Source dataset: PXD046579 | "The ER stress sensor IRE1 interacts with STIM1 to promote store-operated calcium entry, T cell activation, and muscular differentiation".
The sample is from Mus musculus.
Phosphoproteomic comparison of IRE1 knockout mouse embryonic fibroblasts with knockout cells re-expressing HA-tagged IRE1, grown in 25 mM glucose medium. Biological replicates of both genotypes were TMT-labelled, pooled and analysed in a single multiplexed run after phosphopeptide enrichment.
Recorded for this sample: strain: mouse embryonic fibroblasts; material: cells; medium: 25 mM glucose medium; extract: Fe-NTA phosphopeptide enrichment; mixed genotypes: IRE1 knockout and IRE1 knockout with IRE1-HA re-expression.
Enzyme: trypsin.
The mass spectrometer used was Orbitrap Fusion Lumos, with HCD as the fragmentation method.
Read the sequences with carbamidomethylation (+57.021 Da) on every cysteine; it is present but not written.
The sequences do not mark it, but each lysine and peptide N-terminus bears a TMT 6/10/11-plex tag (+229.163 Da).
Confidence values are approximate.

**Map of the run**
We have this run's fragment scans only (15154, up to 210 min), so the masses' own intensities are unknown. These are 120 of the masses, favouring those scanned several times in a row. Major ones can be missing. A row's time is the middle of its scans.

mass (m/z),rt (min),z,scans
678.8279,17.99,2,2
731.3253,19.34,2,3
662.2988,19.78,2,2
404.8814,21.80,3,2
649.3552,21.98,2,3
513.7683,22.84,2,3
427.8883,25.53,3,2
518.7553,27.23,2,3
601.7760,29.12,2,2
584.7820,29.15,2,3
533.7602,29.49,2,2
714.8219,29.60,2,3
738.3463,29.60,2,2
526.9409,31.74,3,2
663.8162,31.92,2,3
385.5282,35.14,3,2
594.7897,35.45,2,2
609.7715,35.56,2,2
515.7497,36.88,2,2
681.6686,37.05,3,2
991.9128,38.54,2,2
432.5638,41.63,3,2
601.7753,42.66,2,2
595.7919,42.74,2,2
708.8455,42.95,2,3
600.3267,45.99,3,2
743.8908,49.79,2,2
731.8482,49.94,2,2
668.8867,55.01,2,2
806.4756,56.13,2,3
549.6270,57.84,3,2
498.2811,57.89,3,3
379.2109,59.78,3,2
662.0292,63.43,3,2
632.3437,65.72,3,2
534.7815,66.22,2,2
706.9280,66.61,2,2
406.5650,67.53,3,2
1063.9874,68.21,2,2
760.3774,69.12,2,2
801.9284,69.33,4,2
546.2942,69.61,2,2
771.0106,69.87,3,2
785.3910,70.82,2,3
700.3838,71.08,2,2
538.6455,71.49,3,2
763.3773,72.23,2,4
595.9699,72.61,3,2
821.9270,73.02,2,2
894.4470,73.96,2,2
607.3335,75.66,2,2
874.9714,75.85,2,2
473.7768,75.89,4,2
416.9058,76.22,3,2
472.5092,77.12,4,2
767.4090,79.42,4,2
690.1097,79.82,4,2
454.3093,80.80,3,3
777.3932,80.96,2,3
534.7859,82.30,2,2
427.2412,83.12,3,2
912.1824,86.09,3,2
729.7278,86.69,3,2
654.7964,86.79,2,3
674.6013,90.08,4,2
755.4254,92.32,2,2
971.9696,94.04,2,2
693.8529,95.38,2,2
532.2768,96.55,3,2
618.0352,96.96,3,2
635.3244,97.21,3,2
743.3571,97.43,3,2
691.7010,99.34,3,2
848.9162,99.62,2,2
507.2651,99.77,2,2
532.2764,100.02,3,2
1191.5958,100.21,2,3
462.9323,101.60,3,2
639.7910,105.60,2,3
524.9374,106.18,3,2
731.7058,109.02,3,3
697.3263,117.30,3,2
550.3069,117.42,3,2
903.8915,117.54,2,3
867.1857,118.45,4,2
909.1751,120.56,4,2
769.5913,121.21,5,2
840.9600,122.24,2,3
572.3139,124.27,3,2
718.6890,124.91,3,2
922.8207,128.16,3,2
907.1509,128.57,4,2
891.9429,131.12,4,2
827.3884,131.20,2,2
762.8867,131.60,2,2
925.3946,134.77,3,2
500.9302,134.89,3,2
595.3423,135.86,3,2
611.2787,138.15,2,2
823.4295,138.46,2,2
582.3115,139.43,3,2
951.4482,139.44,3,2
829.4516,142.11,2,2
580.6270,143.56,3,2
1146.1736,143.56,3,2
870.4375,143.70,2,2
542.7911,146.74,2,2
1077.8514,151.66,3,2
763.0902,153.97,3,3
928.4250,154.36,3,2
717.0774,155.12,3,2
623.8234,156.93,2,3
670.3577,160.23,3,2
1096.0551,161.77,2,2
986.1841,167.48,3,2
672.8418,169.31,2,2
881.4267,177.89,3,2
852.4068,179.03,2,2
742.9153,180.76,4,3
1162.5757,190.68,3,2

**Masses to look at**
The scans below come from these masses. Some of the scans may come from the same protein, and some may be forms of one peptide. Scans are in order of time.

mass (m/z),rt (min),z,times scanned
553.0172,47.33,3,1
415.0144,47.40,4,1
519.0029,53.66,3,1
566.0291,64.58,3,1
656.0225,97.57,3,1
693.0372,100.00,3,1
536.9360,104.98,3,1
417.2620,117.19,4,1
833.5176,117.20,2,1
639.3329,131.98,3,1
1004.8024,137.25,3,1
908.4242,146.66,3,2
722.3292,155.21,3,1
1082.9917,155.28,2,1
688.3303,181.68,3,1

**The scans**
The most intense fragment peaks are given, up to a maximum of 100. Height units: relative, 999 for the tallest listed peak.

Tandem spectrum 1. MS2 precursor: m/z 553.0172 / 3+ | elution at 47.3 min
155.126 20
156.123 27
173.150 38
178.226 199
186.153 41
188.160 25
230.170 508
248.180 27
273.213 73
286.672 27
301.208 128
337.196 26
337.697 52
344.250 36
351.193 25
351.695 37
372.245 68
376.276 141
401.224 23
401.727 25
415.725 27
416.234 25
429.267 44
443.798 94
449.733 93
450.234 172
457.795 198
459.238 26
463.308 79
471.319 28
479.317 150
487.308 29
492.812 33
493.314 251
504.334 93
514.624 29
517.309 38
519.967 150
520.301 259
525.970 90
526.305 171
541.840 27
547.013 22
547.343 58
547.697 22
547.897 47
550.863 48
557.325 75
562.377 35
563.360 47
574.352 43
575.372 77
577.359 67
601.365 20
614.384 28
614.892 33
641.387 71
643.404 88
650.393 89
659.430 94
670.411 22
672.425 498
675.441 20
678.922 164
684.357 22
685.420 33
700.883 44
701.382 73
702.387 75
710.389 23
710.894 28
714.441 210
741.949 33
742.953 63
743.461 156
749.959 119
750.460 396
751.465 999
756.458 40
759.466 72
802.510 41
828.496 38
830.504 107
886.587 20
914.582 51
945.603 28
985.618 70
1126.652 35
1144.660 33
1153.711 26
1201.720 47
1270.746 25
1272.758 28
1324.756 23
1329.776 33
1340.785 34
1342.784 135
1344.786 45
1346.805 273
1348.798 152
Assignment: AAGQKAPAQK
Conf.: 99%
Other possibilities: nothing close
Ions assigned: y1 at 376.28, y2 at 504.33, y3 at 575.37, y4 at 672.43, y5 at 743.46, y6 2+ at 550.86, y7 2+ at 614.89, y8 2+ at 643.40, y9 2+ at 678.92, b1 at 301.21, b2 at 372.25, b3 at 429.27, b4 at 557.33, b5 at 914.58, b5 2+ at 457.80, b6 at 985.62, b6 2+ at 493.31, b7 2+ at 541.84, b8 at 1153.71, b8 2+ at 577.36, b9 2+ at 641.39, y2-NH3 at 487.31, y9-NH3 2+ at 670.41, a1 at 273.21, a2 at 344.25, a5 at 886.59, p-H2O 3+ at 547.01, p-NH3 3+ at 547.34, int. AGQK at 614.38, whole tag at 230.17

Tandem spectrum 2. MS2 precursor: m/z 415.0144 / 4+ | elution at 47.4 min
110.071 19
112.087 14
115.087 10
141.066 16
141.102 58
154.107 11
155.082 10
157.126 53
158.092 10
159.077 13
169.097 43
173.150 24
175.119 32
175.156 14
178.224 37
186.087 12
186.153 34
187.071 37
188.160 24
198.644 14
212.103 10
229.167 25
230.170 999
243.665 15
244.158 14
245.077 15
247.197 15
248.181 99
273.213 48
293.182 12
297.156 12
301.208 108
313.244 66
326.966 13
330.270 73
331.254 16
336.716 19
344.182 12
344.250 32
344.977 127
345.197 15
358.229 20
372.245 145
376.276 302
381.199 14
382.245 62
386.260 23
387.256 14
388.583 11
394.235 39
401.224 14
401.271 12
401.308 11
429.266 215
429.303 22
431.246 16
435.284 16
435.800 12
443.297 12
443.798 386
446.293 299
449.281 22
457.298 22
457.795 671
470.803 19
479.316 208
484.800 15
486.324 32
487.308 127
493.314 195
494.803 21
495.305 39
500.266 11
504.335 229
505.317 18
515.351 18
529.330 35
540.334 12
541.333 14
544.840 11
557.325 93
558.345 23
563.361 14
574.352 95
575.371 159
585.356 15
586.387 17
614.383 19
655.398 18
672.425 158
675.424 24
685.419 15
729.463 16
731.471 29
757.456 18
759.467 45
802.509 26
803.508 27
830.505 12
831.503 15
Same neutral mass as scan 1, in a different charge state and at about the same time. Shared peaks include that scan's b3, b4, b5 2+, b6 2+, y1, y2, y3 and y4.
Assignment: AAGQKAPAQK
Conf.: 99%
Other possibilities: nothing close
Ions assigned: y1 at 376.28, y2 at 504.34, y3 at 575.37, y4 at 672.43, y4 2+ at 336.72, b1 at 301.21, b2 at 372.25, b3 at 429.27, b4 at 557.33, b5 2+ at 457.80, b6 2+ at 493.31, y2-H2O at 486.32, y2-NH3 at 487.31, y2-NH3 2+ at 244.16, y3-NH3 at 558.35, y4-NH3 at 655.40, b5-NH3 2+ at 449.28, b6-NH3 2+ at 484.80, a1 at 273.21, a2 at 344.25, a3 at 401.27, a4 at 529.33, int. AP-CO at 141.10, int. GQ-CO at 158.09, int. AP at 169.10, int. GQ at 186.09, int. PAQ at 297.16, int. KA-CO at 401.31, int. KA at 429.30, int. AGQK at 614.38, whole tag at 230.17

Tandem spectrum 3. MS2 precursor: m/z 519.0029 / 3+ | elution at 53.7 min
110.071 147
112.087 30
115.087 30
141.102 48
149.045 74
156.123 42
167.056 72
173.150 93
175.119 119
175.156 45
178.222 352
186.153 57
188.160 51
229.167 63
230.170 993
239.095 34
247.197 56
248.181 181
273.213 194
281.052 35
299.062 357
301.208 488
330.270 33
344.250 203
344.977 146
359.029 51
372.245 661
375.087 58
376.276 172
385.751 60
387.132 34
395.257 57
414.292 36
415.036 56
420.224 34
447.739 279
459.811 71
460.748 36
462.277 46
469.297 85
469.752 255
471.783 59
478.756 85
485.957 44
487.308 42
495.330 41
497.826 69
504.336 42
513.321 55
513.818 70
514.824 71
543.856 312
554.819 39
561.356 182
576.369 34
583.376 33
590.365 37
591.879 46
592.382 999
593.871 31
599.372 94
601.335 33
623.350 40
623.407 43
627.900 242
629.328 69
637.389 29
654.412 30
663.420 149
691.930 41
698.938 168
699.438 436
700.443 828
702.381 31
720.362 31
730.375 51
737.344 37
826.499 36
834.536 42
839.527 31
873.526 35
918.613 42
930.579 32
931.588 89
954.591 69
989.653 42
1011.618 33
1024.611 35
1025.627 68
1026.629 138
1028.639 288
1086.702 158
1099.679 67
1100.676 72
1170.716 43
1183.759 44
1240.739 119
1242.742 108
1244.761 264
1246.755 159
Assignment: AAPPAKGQK
Conf.: 99%
Other possibilities: nothing close
Ions assigned: y1 at 376.28, y2 at 504.34, y3 at 561.36, y4 at 918.61, y4 2+ at 459.81, y5 at 989.65, y5 2+ at 495.33, y6 at 1086.70, y6 2+ at 543.86, y7 at 1183.76, y7 2+ at 592.38, y7 3+ at 395.26, y8 2+ at 627.90, b1 at 301.21, b2 at 372.25, b3 at 469.30, b5 at 637.39, b6 2+ at 497.83, b8 2+ at 590.37, y2-NH3 at 487.31, a1 at 273.21, a2 at 344.25, int. PAKG at 583.38, int. PPAK at 623.41, whole tag at 230.17

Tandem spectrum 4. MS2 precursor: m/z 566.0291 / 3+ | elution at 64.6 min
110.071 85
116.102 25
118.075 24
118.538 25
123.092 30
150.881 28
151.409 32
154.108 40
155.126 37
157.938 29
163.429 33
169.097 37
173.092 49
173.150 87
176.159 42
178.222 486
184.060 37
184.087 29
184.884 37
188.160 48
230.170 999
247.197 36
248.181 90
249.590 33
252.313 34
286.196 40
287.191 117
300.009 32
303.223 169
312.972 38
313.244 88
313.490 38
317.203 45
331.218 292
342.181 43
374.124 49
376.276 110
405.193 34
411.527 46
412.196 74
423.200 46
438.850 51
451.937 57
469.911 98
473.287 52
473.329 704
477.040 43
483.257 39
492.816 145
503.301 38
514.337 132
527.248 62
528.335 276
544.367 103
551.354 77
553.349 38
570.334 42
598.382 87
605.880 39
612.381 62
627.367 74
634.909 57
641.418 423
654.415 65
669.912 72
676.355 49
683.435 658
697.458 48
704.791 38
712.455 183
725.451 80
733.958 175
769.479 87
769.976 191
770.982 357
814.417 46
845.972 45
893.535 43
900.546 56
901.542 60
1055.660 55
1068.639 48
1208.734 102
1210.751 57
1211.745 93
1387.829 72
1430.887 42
Assignment: TPAQKAPAPK
Conf.: 99%
Other possibilities: nothing close
Ions assigned: y1 at 376.28, y2 at 473.33, y3 at 544.37, y4 at 641.42, y5 at 712.46, y8 2+ at 634.91, y9 2+ at 683.44, b1 at 331.22, b4 at 627.37, b5 2+ at 492.82, b6 at 1055.66, b6 2+ at 528.34, b8 2+ at 612.38, a1 at 303.22, int. PAQK at 654.42, int. PAQKA at 725.45, whole tag at 230.17

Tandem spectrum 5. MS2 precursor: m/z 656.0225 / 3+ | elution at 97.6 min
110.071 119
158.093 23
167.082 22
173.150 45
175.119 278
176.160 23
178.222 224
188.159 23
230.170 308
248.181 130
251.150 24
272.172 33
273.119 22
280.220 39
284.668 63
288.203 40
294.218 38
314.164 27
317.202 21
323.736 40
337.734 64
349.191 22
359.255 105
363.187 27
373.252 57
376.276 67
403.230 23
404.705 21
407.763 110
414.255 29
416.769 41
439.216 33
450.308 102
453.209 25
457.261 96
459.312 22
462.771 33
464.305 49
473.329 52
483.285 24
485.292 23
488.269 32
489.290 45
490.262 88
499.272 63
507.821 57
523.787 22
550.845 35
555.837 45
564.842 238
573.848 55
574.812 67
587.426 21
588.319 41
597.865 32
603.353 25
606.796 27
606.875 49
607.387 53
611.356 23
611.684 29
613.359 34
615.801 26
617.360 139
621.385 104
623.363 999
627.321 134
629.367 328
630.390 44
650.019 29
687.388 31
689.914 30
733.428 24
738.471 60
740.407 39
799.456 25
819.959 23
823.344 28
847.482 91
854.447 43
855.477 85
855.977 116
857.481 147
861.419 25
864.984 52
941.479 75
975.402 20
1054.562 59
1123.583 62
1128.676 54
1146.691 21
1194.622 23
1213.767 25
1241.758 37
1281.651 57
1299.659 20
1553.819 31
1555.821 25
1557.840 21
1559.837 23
Assignment: KSAS(ph)LSNLHSLDR
Conf.: 99%
Other possibilities: nothing close
Ions assigned: y1 at 175.12, y3 at 403.23, y4 at 490.26, y5 at 627.32, y5 2+ at 314.16, y6 at 740.41, y7 at 854.45, y8 at 941.48, y9 at 1054.56, b1 at 587.43, b1 2+ at 294.22, b2 2+ at 337.73, b3 2+ at 373.25, y1-NH3 at 158.09, y2-NH3 at 273.12, y10-H3PO4 at 1123.58, y11-H3PO4 at 1194.62, y12-H3PO4 at 1281.65, b4-H3PO4 2+ at 407.76, b5-H3PO4 2+ at 464.31, b6-H3PO4 2+ at 507.82, b7-H3PO4 at 1128.68, b7-H3PO4 2+ at 564.84, b8-H3PO4 at 1241.76, b8-H3PO4 2+ at 621.39, b9-H3PO4 2+ at 689.91, b10-H3PO4 2+ at 733.43, b12-H3PO4 2+ at 847.48, p-H3PO4 3+ at 623.36, p-H2O 3+ at 650.02, int. LH at 251.15, int. HSLD at 453.21, imm(H) at 110.07, whole tag at 230.17

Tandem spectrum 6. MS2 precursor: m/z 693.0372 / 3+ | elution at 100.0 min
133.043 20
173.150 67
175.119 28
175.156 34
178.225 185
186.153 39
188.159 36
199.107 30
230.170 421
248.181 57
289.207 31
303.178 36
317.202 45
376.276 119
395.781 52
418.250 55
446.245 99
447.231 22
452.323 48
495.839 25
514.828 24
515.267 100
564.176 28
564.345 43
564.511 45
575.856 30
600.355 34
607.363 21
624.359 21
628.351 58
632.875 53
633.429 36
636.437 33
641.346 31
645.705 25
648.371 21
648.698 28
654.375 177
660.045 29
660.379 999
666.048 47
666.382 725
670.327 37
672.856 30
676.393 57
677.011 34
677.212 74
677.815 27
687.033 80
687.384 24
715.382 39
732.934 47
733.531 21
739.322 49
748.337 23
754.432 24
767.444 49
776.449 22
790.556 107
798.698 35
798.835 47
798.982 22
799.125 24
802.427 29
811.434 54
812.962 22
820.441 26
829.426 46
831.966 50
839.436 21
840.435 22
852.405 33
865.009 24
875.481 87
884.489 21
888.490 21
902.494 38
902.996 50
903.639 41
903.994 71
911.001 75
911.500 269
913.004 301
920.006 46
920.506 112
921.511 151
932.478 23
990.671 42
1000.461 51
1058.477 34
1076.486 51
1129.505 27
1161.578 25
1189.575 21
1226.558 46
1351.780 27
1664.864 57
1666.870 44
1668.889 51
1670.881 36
Assignment: SES(ph)LSNCSIGKK
Conf.: 99%
Other possibilities: nothing close
Ions assigned: y1 at 376.28, y2 at 733.53, y3 at 790.56, y3 2+ at 395.78, y4 at 903.64, y4 2+ at 452.32, y5 at 990.67, y5 2+ at 495.84, y6 2+ at 575.86, y7 2+ at 632.88, y8 at 1351.78, y8 2+ at 676.39, y9 2+ at 732.93, b1 at 317.20, b2 at 446.25, y7-NH3 2+ at 624.36, y10-H3PO4 2+ at 767.44, y11-H3PO4 2+ at 831.97, b3-H3PO4 at 515.27, b4-H3PO4 at 628.35, b5-H3PO4 at 715.38, b6-H3PO4 at 829.43, b8-H3PO4 at 1076.49, b9-H3PO4 at 1189.58, b11-H3PO4 2+ at 802.43, a1 at 289.21, a2 at 418.25, p-H3PO4 3+ at 660.38, p-H2O 3+ at 687.03, imm(C(cam)) at 133.04, whole tag at 230.17

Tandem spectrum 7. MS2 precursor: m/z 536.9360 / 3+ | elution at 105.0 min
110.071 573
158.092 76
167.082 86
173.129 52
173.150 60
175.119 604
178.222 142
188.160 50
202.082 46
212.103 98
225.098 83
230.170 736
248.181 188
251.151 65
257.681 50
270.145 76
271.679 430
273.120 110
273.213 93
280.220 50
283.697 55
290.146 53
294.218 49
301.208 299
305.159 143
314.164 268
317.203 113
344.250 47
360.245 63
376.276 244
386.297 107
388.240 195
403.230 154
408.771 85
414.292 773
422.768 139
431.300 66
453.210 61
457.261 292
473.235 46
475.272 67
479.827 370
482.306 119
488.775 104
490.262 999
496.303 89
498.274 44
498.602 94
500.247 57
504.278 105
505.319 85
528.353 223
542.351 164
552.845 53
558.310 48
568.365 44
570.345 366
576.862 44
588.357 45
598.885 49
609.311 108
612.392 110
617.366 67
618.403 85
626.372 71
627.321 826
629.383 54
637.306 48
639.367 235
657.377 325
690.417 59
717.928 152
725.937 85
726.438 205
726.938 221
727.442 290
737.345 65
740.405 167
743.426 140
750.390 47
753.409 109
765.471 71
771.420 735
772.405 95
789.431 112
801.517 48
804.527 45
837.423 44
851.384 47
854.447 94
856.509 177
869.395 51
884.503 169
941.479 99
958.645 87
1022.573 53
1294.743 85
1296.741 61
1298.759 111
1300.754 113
Relative to scan 5, this peptide measures about 357.26 Da lighter. The peaks in common include scan 5's y1, y3, y4, y5, y5 2+, y6, y7 and y8.
Assignment: SAS(ph)LSNLHSLDR
Conf.: 75%
Other possibilities: SASLS(ph)NLHSLDR (20%)
These differ only in where the modification sits.
Ions assigned (best match): y1 at 175.12, y2 at 290.15, y3 at 403.23, y4 at 490.26, y5 at 627.32, y5 2+ at 314.16, y6 at 740.41, y7 at 854.45, y8 at 941.48, b1 at 317.20, b2 at 388.24, b6 at 869.40, y1-NH3 at 158.09, y2-NH3 at 273.12, y4-NH3 at 473.24, y5-H2O at 609.31, y5-H2O 2+ at 305.16, y7-NH3 at 837.42, b3-H3PO4 at 457.26, b4-H3PO4 at 570.35, b5-H3PO4 at 657.38, b5-H2O at 737.35, b6-H3PO4 at 771.42, b6-H2O at 851.38, b7-H3PO4 at 884.50, a2 at 360.25, p-H3PO4 3+ at 504.28, int. SN at 202.08, int. HS at 225.10, int. LH at 251.15, int. HSLD at 453.21, imm(H) at 110.07, whole tag at 230.17

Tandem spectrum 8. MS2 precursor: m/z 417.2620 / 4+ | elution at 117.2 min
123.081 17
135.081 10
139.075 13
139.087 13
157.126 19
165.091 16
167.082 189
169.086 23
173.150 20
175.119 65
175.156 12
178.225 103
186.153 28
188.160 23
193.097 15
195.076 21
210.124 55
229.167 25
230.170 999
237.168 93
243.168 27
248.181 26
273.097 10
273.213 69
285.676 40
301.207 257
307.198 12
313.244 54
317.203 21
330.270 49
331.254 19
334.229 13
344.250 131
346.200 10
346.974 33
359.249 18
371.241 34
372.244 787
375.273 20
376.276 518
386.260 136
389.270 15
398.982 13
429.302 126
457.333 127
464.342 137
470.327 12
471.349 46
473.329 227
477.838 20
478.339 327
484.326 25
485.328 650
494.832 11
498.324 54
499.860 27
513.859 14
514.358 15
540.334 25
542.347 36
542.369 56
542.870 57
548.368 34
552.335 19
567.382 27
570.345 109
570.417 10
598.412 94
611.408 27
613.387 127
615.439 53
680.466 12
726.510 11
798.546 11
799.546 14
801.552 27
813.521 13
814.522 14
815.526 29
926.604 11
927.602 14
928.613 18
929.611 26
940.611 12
Assignment: AAILKAS(ph)PK
Conf.: 99%
Other possibilities: nothing close
Ions assigned: y1 at 376.28, y2 at 473.33, y2 2+ at 237.17, b1 at 301.21, b2 at 372.24, b3 at 485.33, b4 at 598.41, b5 2+ at 478.34, b6 2+ at 513.86, y1-NH3 at 359.25, y3-H3PO4 at 542.35, y4-H3PO4 at 613.39, y4-H3PO4 2+ at 307.20, y6-H3PO4 2+ at 542.37, b7-H3PO4 2+ at 548.37, a1 at 273.21, a2 at 344.25, a3 at 457.33, a4 at 570.42, int. KA at 429.30, int. LK at 471.35, whole tag at 230.17, b6 2+ M+1 at 514.36, y6-H3PO4 2+ M+1 at 542.87

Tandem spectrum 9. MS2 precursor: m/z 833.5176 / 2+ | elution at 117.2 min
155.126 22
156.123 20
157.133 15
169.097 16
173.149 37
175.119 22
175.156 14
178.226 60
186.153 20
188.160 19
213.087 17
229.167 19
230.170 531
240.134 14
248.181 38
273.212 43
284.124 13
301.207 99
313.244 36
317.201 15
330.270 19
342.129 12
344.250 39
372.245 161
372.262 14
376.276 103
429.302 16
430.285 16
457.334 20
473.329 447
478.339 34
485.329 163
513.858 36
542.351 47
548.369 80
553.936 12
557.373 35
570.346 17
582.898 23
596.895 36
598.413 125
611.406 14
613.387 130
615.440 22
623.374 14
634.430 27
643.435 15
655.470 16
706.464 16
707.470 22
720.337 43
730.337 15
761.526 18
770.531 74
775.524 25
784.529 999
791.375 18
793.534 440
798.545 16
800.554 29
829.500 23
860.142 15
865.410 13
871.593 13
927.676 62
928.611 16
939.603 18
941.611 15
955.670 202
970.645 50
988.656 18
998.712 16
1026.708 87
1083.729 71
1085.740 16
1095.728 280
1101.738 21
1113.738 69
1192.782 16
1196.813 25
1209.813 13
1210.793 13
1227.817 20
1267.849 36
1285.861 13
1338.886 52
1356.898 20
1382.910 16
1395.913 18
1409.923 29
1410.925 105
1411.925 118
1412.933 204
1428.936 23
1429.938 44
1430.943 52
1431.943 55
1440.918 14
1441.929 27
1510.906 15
The same neutral mass as scan 8, in a different charge state and at about the same time. Shared peaks include scan 8's b1, b2, b3, b4, b5 2+, b6 2+, y1 and y2.
Assignment: AAILKAS(ph)PK
Conf.: 99%
Other possibilities: nothing close
Ions assigned: y1 at 376.28, y2 at 473.33, b1 at 301.21, b2 at 372.25, b3 at 485.33, b4 at 598.41, b5 at 955.67, b5 2+ at 478.34, b6 at 1026.71, b6 2+ at 513.86, y3-H3PO4 at 542.35, y4-H3PO4 at 613.39, y5-H3PO4 at 970.65, y6-H3PO4 at 1083.73, y7-H3PO4 at 1196.81, y8-H3PO4 at 1267.85, y8-H3PO4 2+ at 634.43, b7-H3PO4 at 1095.73, b7-H3PO4 2+ at 548.37, b8-H3PO4 at 1192.78, b8-H3PO4 2+ at 596.90, a1 at 273.21, a2 at 344.25, a3 at 457.33, a5 at 927.68, a6 at 998.71, p-H3PO4 2+ at 784.53, int. KA at 429.30, int. AILK at 655.47, whole tag at 230.17

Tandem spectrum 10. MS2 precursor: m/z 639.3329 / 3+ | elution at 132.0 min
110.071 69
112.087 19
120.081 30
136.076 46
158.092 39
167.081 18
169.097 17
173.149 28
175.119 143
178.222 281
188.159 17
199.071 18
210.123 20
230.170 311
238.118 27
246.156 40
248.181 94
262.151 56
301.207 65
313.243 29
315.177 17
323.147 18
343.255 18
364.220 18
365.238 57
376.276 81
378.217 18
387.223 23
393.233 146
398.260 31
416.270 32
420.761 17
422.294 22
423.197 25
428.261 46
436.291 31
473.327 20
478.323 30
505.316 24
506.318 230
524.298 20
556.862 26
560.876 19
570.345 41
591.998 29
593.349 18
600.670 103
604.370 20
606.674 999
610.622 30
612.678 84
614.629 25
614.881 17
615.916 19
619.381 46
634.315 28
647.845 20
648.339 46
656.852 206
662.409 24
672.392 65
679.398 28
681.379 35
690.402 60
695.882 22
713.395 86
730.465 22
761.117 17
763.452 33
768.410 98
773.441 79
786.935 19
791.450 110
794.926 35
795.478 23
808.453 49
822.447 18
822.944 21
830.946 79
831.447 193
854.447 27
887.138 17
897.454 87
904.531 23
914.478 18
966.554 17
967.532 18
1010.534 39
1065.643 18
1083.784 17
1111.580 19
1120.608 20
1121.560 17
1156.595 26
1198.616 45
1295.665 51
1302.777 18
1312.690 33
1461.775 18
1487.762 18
Assignment: YLPSTLESNRLS(ph)AR
Conf.: 98%
Other possibilities: nothing close
Ions assigned: y1 at 175.12, y2 at 246.16, b1 at 393.23, b2 at 506.32, b4 at 690.40, b5 at 791.45, b6 at 904.53, b8 at 1120.61, b10 2+ at 695.88, y1-NH3 at 158.09, y3-H3PO4 at 315.18, y4-H3PO4 at 428.26, y8-H3PO4 at 914.48, y12-H3PO4 at 1312.69, y12-H3PO4 2+ at 656.85, y13-H3PO4 2+ at 713.40, b4-H2O at 672.39, b5-H2O at 773.44, b12-H3PO4 2+ at 786.94, b13-H3PO4 2+ at 822.45, a1 at 365.24, a2 at 478.32, a4 at 662.41, a5 at 763.45, p-H3PO4 3+ at 606.67, imm(R-NH3) at 112.09, imm(Y) at 136.08, whole tag at 230.17, b13-H3PO4 2+ M+1 at 822.94

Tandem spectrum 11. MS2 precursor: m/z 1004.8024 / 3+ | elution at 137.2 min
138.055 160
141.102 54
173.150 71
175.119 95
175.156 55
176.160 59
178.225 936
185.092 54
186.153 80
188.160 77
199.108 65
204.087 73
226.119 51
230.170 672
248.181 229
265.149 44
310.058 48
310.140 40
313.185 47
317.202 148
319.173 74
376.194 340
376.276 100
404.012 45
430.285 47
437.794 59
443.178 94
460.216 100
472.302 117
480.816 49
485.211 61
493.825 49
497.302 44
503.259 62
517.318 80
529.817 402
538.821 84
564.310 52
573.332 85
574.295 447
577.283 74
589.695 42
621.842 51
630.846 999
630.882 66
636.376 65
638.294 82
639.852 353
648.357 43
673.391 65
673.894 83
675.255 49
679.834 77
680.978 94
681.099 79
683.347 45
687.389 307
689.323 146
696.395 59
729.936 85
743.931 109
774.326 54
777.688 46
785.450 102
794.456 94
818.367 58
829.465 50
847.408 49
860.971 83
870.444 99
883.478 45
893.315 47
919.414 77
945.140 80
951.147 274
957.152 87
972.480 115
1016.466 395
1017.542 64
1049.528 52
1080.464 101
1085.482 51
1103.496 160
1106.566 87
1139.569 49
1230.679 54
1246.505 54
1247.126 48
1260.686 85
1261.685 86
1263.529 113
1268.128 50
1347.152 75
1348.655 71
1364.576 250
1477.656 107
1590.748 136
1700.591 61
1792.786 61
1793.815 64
Assignment: SLSKS(ph)DSDLLTCSPTEDATM(ox)GSR
Conf.: 95%
Other possibilities: nothing close
Ions assigned: y1 at 175.12, y3 at 319.17, y6 at 638.29, y10 at 1080.46, b1 at 317.20, b2 at 430.29, b3 at 517.32, b4 2+ at 437.79, b8 2+ at 679.83, y5-CH4SO at 503.26, y6-CH4SO at 574.30, y7-CH4SO at 689.32, y8-CH4SO at 818.37, y9-CH4SO at 919.41, y10-CH4SO at 1016.47, y11-CH4SO at 1103.50, y12-CH4SO at 1263.53, y13-CH4SO at 1364.58, y14-CH4SO at 1477.66, y15-CH4SO at 1590.75, b5-H3PO4 2+ at 472.30, b6-NH3 at 1139.57, b6-H3PO4 2+ at 529.82, b7-H3PO4 2+ at 573.33, b8-H3PO4 at 1260.69, b8-H3PO4 2+ at 630.85, b9-H3PO4 2+ at 687.39, b10-H3PO4 2+ at 743.93, b11-H3PO4 2+ at 794.46, int. PTED at 443.18, whole tag at 230.17, b8-H3PO4 M+1 at 1261.69

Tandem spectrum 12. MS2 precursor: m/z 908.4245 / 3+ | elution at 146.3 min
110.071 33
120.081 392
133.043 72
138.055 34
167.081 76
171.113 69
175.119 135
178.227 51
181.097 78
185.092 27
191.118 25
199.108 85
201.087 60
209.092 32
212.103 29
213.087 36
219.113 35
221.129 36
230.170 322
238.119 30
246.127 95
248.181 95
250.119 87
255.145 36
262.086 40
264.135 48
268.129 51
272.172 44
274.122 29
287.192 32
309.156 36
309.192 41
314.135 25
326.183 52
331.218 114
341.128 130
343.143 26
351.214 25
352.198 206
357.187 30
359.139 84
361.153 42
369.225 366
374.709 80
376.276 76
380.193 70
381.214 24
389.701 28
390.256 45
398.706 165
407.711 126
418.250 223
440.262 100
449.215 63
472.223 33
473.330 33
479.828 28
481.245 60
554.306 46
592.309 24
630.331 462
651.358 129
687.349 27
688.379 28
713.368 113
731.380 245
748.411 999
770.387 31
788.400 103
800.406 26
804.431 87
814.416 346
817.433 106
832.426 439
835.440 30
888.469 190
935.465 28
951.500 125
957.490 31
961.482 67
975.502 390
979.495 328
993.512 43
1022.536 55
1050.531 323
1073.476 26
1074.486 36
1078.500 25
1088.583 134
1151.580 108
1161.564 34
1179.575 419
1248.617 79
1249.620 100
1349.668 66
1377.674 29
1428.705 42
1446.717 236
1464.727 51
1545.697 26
Assignment: TSPDTTFAEPTCLSAS(ph)PPNAPPR
Conf.: 95%
Other possibilities: nothing close
Ions assigned: y1 at 175.12, y2 at 272.17, y3 at 369.23, y4 at 440.26, y5 at 554.31, y6 at 651.36, y6 2+ at 326.18, y7 at 748.41, y7 2+ at 374.71, y10 at 1073.48, b1 at 331.22, b2 at 418.25, b4 at 630.33, b5 at 731.38, b6 at 832.43, b7 at 979.50, b8 at 1050.53, b9 at 1179.58, b11 at 1377.67, y2-NH3 at 255.15, y3-H2O at 351.21, y3-NH3 at 352.20, y8-H3PO4 at 817.43, y9-H3PO4 at 888.47, y10-H3PO4 at 975.50, y11-H3PO4 at 1088.58, y12-H3PO4 at 1248.62, y13-H3PO4 at 1349.67, y14-H3PO4 at 1446.72, b5-H2O at 713.37, b6-H2O at 814.42, b7-H2O at 961.48, b9-H2O at 1161.56, a2 at 390.26, a6 at 804.43, a7 at 951.50, a8 at 1022.54, a9 at 1151.58, int. SP-H2O at 167.08, int. PT-CO at 171.11, int. PT-H2O at 181.10, int. SP at 185.09, int. FA-CO at 191.12, int. PT at 199.11, int. AE at 201.09, int. PN at 212.10, int. PD at 213.09, int. FA at 219.11, int. CL-CO at 246.13, int. TC at 262.09, int. CL at 274.12, int. PPN at 309.16, int. PDT at 314.14, int. PTC-H2O at 341.13, int. CLS-H2O at 343.14, int. PTC at 359.14, int. CLS at 361.15, int. PPNA at 380.19, int. PTCL at 472.22, imm(F) at 120.08, imm(C(cam)) at 133.04, whole tag at 230.17, y12-H3PO4 M+1 at 1249.62

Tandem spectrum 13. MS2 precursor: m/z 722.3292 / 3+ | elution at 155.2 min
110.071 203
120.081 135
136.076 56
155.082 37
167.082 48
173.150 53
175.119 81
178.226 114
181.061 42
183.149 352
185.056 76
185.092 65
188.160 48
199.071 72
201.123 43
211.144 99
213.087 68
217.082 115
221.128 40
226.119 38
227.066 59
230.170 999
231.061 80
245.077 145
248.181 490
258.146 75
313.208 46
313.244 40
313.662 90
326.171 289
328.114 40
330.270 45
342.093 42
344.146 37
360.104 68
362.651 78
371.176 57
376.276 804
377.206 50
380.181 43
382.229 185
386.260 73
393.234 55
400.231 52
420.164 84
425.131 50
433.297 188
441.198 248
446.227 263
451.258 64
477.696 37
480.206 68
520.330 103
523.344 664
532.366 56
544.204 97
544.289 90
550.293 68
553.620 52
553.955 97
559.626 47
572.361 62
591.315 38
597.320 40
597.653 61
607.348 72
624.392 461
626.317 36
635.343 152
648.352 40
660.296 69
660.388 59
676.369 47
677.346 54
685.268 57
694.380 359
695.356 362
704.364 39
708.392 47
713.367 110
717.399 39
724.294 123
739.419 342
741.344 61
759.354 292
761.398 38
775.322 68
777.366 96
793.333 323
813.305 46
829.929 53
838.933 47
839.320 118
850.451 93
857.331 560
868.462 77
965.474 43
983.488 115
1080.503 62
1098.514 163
Assignment: M(ox)S(ph)PTDPLDDEDTFK
Conf.: 99%
Other possibilities: nothing close
Ions assigned: y1 at 376.28, y2 at 523.34, y3 at 624.39, y4 at 739.42, y5 at 868.46, y6 at 983.49, y7 at 1098.51, b1 at 377.21, b2 at 544.20, b5 at 857.33, y5-H2O at 850.45, y6-H2O at 965.47, y7-H2O at 1080.50, b2-H3PO4 at 446.23, b2-CH4SO at 480.21, b4-H2O at 724.29, b5-H3PO4 at 759.35, b5-CH4SO at 793.33, b5-H2O at 839.32, int. DPL at 326.17, int. DDE-H2O at 342.09, int. LDD at 344.15, int. DDE at 360.10, int. DPLD at 441.20, int. PLDDED at 685.27, imm(F) at 120.08, whole tag at 230.17

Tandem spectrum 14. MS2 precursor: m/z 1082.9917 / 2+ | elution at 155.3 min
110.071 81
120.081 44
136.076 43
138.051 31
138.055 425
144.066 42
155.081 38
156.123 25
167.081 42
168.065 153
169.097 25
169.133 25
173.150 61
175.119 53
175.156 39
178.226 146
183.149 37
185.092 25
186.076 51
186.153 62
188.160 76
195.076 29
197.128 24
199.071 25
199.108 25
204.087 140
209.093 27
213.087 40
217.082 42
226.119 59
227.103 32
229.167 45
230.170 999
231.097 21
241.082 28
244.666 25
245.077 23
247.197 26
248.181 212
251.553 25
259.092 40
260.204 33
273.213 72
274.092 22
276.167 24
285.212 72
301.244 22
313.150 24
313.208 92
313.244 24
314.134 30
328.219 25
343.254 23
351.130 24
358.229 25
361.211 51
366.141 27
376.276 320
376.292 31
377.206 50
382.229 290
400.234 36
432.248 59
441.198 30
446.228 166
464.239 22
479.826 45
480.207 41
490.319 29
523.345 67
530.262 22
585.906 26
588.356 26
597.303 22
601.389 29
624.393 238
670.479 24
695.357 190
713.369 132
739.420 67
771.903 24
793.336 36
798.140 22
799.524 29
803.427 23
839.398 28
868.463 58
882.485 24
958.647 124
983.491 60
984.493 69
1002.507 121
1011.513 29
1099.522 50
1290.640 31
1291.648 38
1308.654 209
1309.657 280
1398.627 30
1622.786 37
The same neutral mass as scan 13, in a different charge state and at about the same time. A modification may sit on another residue here, which would move the fragments between the two sites. Shared peaks include scan 13's b1, y1, y2, y3, y4, y5 and y6.
Assignment: M(ox)SPT(ph)DPLDDEDTFK
Conf.: 50%
Other possibilities: M(ox)S(ph)PTDPLDDEDTFK (45%)
These differ only in where the modification sits.
Ions assigned (best match): y1 at 376.28, y2 at 523.35, y3 at 624.39, y4 at 739.42, y5 at 868.46, y6 at 983.49, y9 at 1308.65, b1 at 377.21, b2 at 464.24, y8-H2O 2+ at 597.30, y9-H2O at 1290.64, b2-H2O at 446.23, b5-CH4SO at 793.34, imm(F) at 120.08, whole tag at 230.17, y6 M+1 at 984.49, y9-H2O M+1 at 1291.65, y9 M+1 at 1309.66

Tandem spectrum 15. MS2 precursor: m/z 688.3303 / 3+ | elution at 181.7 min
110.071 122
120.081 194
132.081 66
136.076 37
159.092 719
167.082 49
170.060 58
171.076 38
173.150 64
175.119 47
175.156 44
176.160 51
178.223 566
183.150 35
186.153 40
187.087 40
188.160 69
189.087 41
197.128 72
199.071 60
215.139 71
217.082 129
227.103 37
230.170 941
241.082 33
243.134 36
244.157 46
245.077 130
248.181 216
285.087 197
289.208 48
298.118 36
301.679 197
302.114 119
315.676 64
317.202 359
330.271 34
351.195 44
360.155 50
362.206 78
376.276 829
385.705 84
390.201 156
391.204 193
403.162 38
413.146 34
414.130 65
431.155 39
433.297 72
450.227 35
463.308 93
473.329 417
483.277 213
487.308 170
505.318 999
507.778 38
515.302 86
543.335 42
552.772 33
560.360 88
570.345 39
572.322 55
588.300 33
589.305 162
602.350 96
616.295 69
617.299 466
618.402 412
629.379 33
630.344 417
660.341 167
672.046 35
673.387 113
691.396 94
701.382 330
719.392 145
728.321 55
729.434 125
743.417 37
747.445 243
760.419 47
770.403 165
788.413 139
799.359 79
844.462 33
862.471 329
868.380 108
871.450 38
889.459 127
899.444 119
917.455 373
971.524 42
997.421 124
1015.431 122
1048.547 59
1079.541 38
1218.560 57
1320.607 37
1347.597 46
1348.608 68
Assignment: SPS(ph)FASEWDEIEK
Conf.: 98%
Other possibilities: nothing close
Ions assigned: y1 at 376.28, y2 at 505.32, y3 at 618.40, y4 at 747.45, y5 at 862.47, y6 at 1048.55, y7 2+ at 589.31, b1 at 317.20, b4 at 728.32, b5 at 799.36, b7 at 1015.43, y2-H2O at 487.31, y2-H2O 2+ at 244.16, y4-H2O at 729.43, y5-H2O at 844.46, b3-H3PO4 at 483.28, b4-H3PO4 at 630.34, b5-H3PO4 at 701.38, b6-H3PO4 at 788.41, b6-H2O at 868.38, b7-H3PO4 at 917.46, b7-H2O at 997.42, b9-H3PO4 at 1218.56, b10-H3PO4 at 1347.60, a1 at 289.21, int. SE-CO at 189.09, int. SE-H2O at 199.07, int. EI-CO at 215.14, int. SE at 217.08, int. EI at 243.13, int. DE at 245.08, int. WD at 302.11, int. SEW at 403.16, int. EWD-H2O at 413.15, int. EWD at 431.16, imm(F) at 120.08, imm(W) at 159.09, whole tag at 230.17, b10-H3PO4 M+1 at 1348.61

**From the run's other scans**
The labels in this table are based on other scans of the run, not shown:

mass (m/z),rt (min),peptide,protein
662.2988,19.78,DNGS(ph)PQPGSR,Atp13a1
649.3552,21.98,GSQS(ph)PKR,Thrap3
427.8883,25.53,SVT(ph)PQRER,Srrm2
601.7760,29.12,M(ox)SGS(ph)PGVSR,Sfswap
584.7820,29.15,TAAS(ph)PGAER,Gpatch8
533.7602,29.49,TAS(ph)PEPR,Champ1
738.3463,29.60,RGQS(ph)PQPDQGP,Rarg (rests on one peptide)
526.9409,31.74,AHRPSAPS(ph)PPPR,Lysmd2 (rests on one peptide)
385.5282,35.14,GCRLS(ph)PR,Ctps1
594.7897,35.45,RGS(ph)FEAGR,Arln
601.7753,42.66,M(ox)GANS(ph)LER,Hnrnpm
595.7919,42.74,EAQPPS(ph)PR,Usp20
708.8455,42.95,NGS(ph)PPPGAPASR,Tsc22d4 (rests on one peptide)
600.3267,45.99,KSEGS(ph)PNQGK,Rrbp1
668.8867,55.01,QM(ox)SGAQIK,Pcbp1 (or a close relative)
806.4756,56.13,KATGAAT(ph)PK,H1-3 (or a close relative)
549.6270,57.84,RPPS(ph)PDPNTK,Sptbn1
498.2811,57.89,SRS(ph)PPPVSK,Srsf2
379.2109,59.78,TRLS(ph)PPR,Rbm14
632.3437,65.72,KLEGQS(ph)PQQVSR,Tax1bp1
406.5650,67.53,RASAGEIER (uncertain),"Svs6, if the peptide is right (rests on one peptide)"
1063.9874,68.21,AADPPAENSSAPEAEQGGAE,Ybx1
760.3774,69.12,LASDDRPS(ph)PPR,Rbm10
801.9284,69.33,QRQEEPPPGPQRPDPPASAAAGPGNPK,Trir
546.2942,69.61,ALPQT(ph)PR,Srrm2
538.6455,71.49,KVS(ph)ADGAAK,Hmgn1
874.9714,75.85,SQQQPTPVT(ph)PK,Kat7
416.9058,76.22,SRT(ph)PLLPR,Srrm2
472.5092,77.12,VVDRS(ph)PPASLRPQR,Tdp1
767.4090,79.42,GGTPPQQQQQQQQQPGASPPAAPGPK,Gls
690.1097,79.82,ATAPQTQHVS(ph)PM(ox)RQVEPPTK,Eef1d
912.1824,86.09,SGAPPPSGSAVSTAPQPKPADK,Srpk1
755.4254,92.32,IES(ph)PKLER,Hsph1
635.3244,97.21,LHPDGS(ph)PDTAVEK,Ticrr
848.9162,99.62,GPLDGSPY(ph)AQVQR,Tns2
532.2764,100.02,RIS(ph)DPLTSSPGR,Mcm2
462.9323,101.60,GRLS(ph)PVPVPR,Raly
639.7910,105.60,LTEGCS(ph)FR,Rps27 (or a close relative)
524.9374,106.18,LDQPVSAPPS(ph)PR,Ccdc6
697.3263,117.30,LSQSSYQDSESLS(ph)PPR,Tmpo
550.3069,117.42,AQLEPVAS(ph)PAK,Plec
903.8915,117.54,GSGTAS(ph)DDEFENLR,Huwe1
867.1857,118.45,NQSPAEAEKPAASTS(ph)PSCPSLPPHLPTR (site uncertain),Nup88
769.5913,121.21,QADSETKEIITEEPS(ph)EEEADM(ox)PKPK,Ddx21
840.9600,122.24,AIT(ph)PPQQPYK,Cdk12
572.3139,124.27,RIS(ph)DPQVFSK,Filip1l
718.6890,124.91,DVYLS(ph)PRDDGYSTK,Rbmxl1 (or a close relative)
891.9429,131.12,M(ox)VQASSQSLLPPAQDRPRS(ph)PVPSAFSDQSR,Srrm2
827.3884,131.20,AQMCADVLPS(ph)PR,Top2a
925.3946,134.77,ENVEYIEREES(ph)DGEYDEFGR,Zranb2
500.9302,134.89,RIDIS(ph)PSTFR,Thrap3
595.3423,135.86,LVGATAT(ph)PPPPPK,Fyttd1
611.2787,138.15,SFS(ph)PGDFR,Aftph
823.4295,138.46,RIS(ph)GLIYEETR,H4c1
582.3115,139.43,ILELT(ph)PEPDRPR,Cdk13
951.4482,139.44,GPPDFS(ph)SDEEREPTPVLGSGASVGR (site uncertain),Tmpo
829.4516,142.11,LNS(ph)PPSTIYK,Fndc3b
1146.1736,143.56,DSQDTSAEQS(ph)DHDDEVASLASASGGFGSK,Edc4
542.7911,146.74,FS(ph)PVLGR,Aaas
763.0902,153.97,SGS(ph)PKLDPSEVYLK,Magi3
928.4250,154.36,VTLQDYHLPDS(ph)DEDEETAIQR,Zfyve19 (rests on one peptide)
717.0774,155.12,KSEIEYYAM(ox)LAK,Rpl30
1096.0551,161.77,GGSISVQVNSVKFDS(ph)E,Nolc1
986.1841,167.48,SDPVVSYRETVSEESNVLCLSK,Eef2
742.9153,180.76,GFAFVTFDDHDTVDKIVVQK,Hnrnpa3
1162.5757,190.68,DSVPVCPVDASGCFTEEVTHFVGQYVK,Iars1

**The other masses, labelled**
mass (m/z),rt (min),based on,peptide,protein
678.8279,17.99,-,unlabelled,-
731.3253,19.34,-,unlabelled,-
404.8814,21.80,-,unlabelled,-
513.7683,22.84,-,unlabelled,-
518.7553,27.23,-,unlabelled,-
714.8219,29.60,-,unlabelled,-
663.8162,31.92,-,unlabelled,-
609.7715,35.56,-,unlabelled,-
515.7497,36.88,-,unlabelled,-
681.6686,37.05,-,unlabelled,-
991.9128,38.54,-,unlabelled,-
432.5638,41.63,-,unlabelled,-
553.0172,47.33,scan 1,AAGQKAPAQK,Rpl14
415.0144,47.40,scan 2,AAGQKAPAQK,Rpl14
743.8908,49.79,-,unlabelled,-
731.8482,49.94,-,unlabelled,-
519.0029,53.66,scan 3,AAPPAKGQK,Rpl14
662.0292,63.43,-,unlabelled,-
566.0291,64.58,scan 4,TPAQKAPAPK,Rpl14
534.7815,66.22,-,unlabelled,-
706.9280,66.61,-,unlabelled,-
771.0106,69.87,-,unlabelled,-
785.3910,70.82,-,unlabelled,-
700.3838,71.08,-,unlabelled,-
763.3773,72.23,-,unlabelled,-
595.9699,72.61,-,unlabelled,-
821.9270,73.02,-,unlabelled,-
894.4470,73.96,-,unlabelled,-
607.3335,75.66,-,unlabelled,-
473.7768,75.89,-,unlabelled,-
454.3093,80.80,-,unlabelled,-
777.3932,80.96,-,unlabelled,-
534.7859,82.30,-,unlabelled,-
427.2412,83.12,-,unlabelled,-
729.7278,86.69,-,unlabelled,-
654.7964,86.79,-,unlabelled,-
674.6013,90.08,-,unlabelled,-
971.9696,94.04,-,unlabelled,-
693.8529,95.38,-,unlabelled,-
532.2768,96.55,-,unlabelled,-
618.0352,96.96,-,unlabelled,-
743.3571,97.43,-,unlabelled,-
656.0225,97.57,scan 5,KSAS(ph)LSNLHSLDR,Cby1
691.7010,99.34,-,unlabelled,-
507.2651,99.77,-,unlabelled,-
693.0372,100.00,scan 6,SES(ph)LSNCSIGKK,Anks1a
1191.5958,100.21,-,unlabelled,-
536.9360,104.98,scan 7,SAS(ph)LSNLHSLDR (site uncertain),Cby1
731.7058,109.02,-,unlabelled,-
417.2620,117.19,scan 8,AAILKAS(ph)PK,Rpl14
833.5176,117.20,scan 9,AAILKAS(ph)PK,Rpl14
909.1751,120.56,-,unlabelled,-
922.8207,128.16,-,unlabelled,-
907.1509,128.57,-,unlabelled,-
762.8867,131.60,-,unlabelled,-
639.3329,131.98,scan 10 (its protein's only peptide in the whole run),YLPSTLESNRLS(ph)AR,Rad17 (rests on one peptide)
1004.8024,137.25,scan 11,SLSKS(ph)DSDLLTCSPTEDATM(ox)GSR,Anks1a
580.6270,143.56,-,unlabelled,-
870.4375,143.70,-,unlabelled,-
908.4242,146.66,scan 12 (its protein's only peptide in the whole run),TSPDTTFAEPTCLSAS(ph)PPNAPPR,Arhgap10 (rests on one peptide)
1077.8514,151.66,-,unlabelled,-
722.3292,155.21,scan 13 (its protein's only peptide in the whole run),M(ox)S(ph)PTDPLDDEDTFK,Mre11 (rests on one peptide)
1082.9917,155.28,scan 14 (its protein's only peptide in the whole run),M(ox)SPT(ph)DPLDDEDTFK (site uncertain),Mre11 (rests on one peptide)
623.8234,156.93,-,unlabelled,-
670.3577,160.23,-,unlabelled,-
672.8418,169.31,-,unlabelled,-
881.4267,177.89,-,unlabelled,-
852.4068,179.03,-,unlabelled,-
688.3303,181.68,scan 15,SPS(ph)FASEWDEIEK,Anks1a

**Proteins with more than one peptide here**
- Scans 1, 2, 3, 4, 8 and 9: 4 peptides of Large ribosomal subunit protein eL14 (Rpl14, Q9CR57). These scans cover residues 133-141, 175-184, 190-198 and 202-211 of its 217 residues.
- Scans 5 and 7: 2 peptides of Protein chibby homolog 1 (Cby1, Q9D1C2). These scans cover residues 17-29 of its 127 residues.
- Scans 6, 11 and 15: 3 peptides of Ankyrin repeat and SAM domain-containing protein 1A (Anks1a, P59672). These scans cover residues 638-672 and 677-689 of its 1150 residues.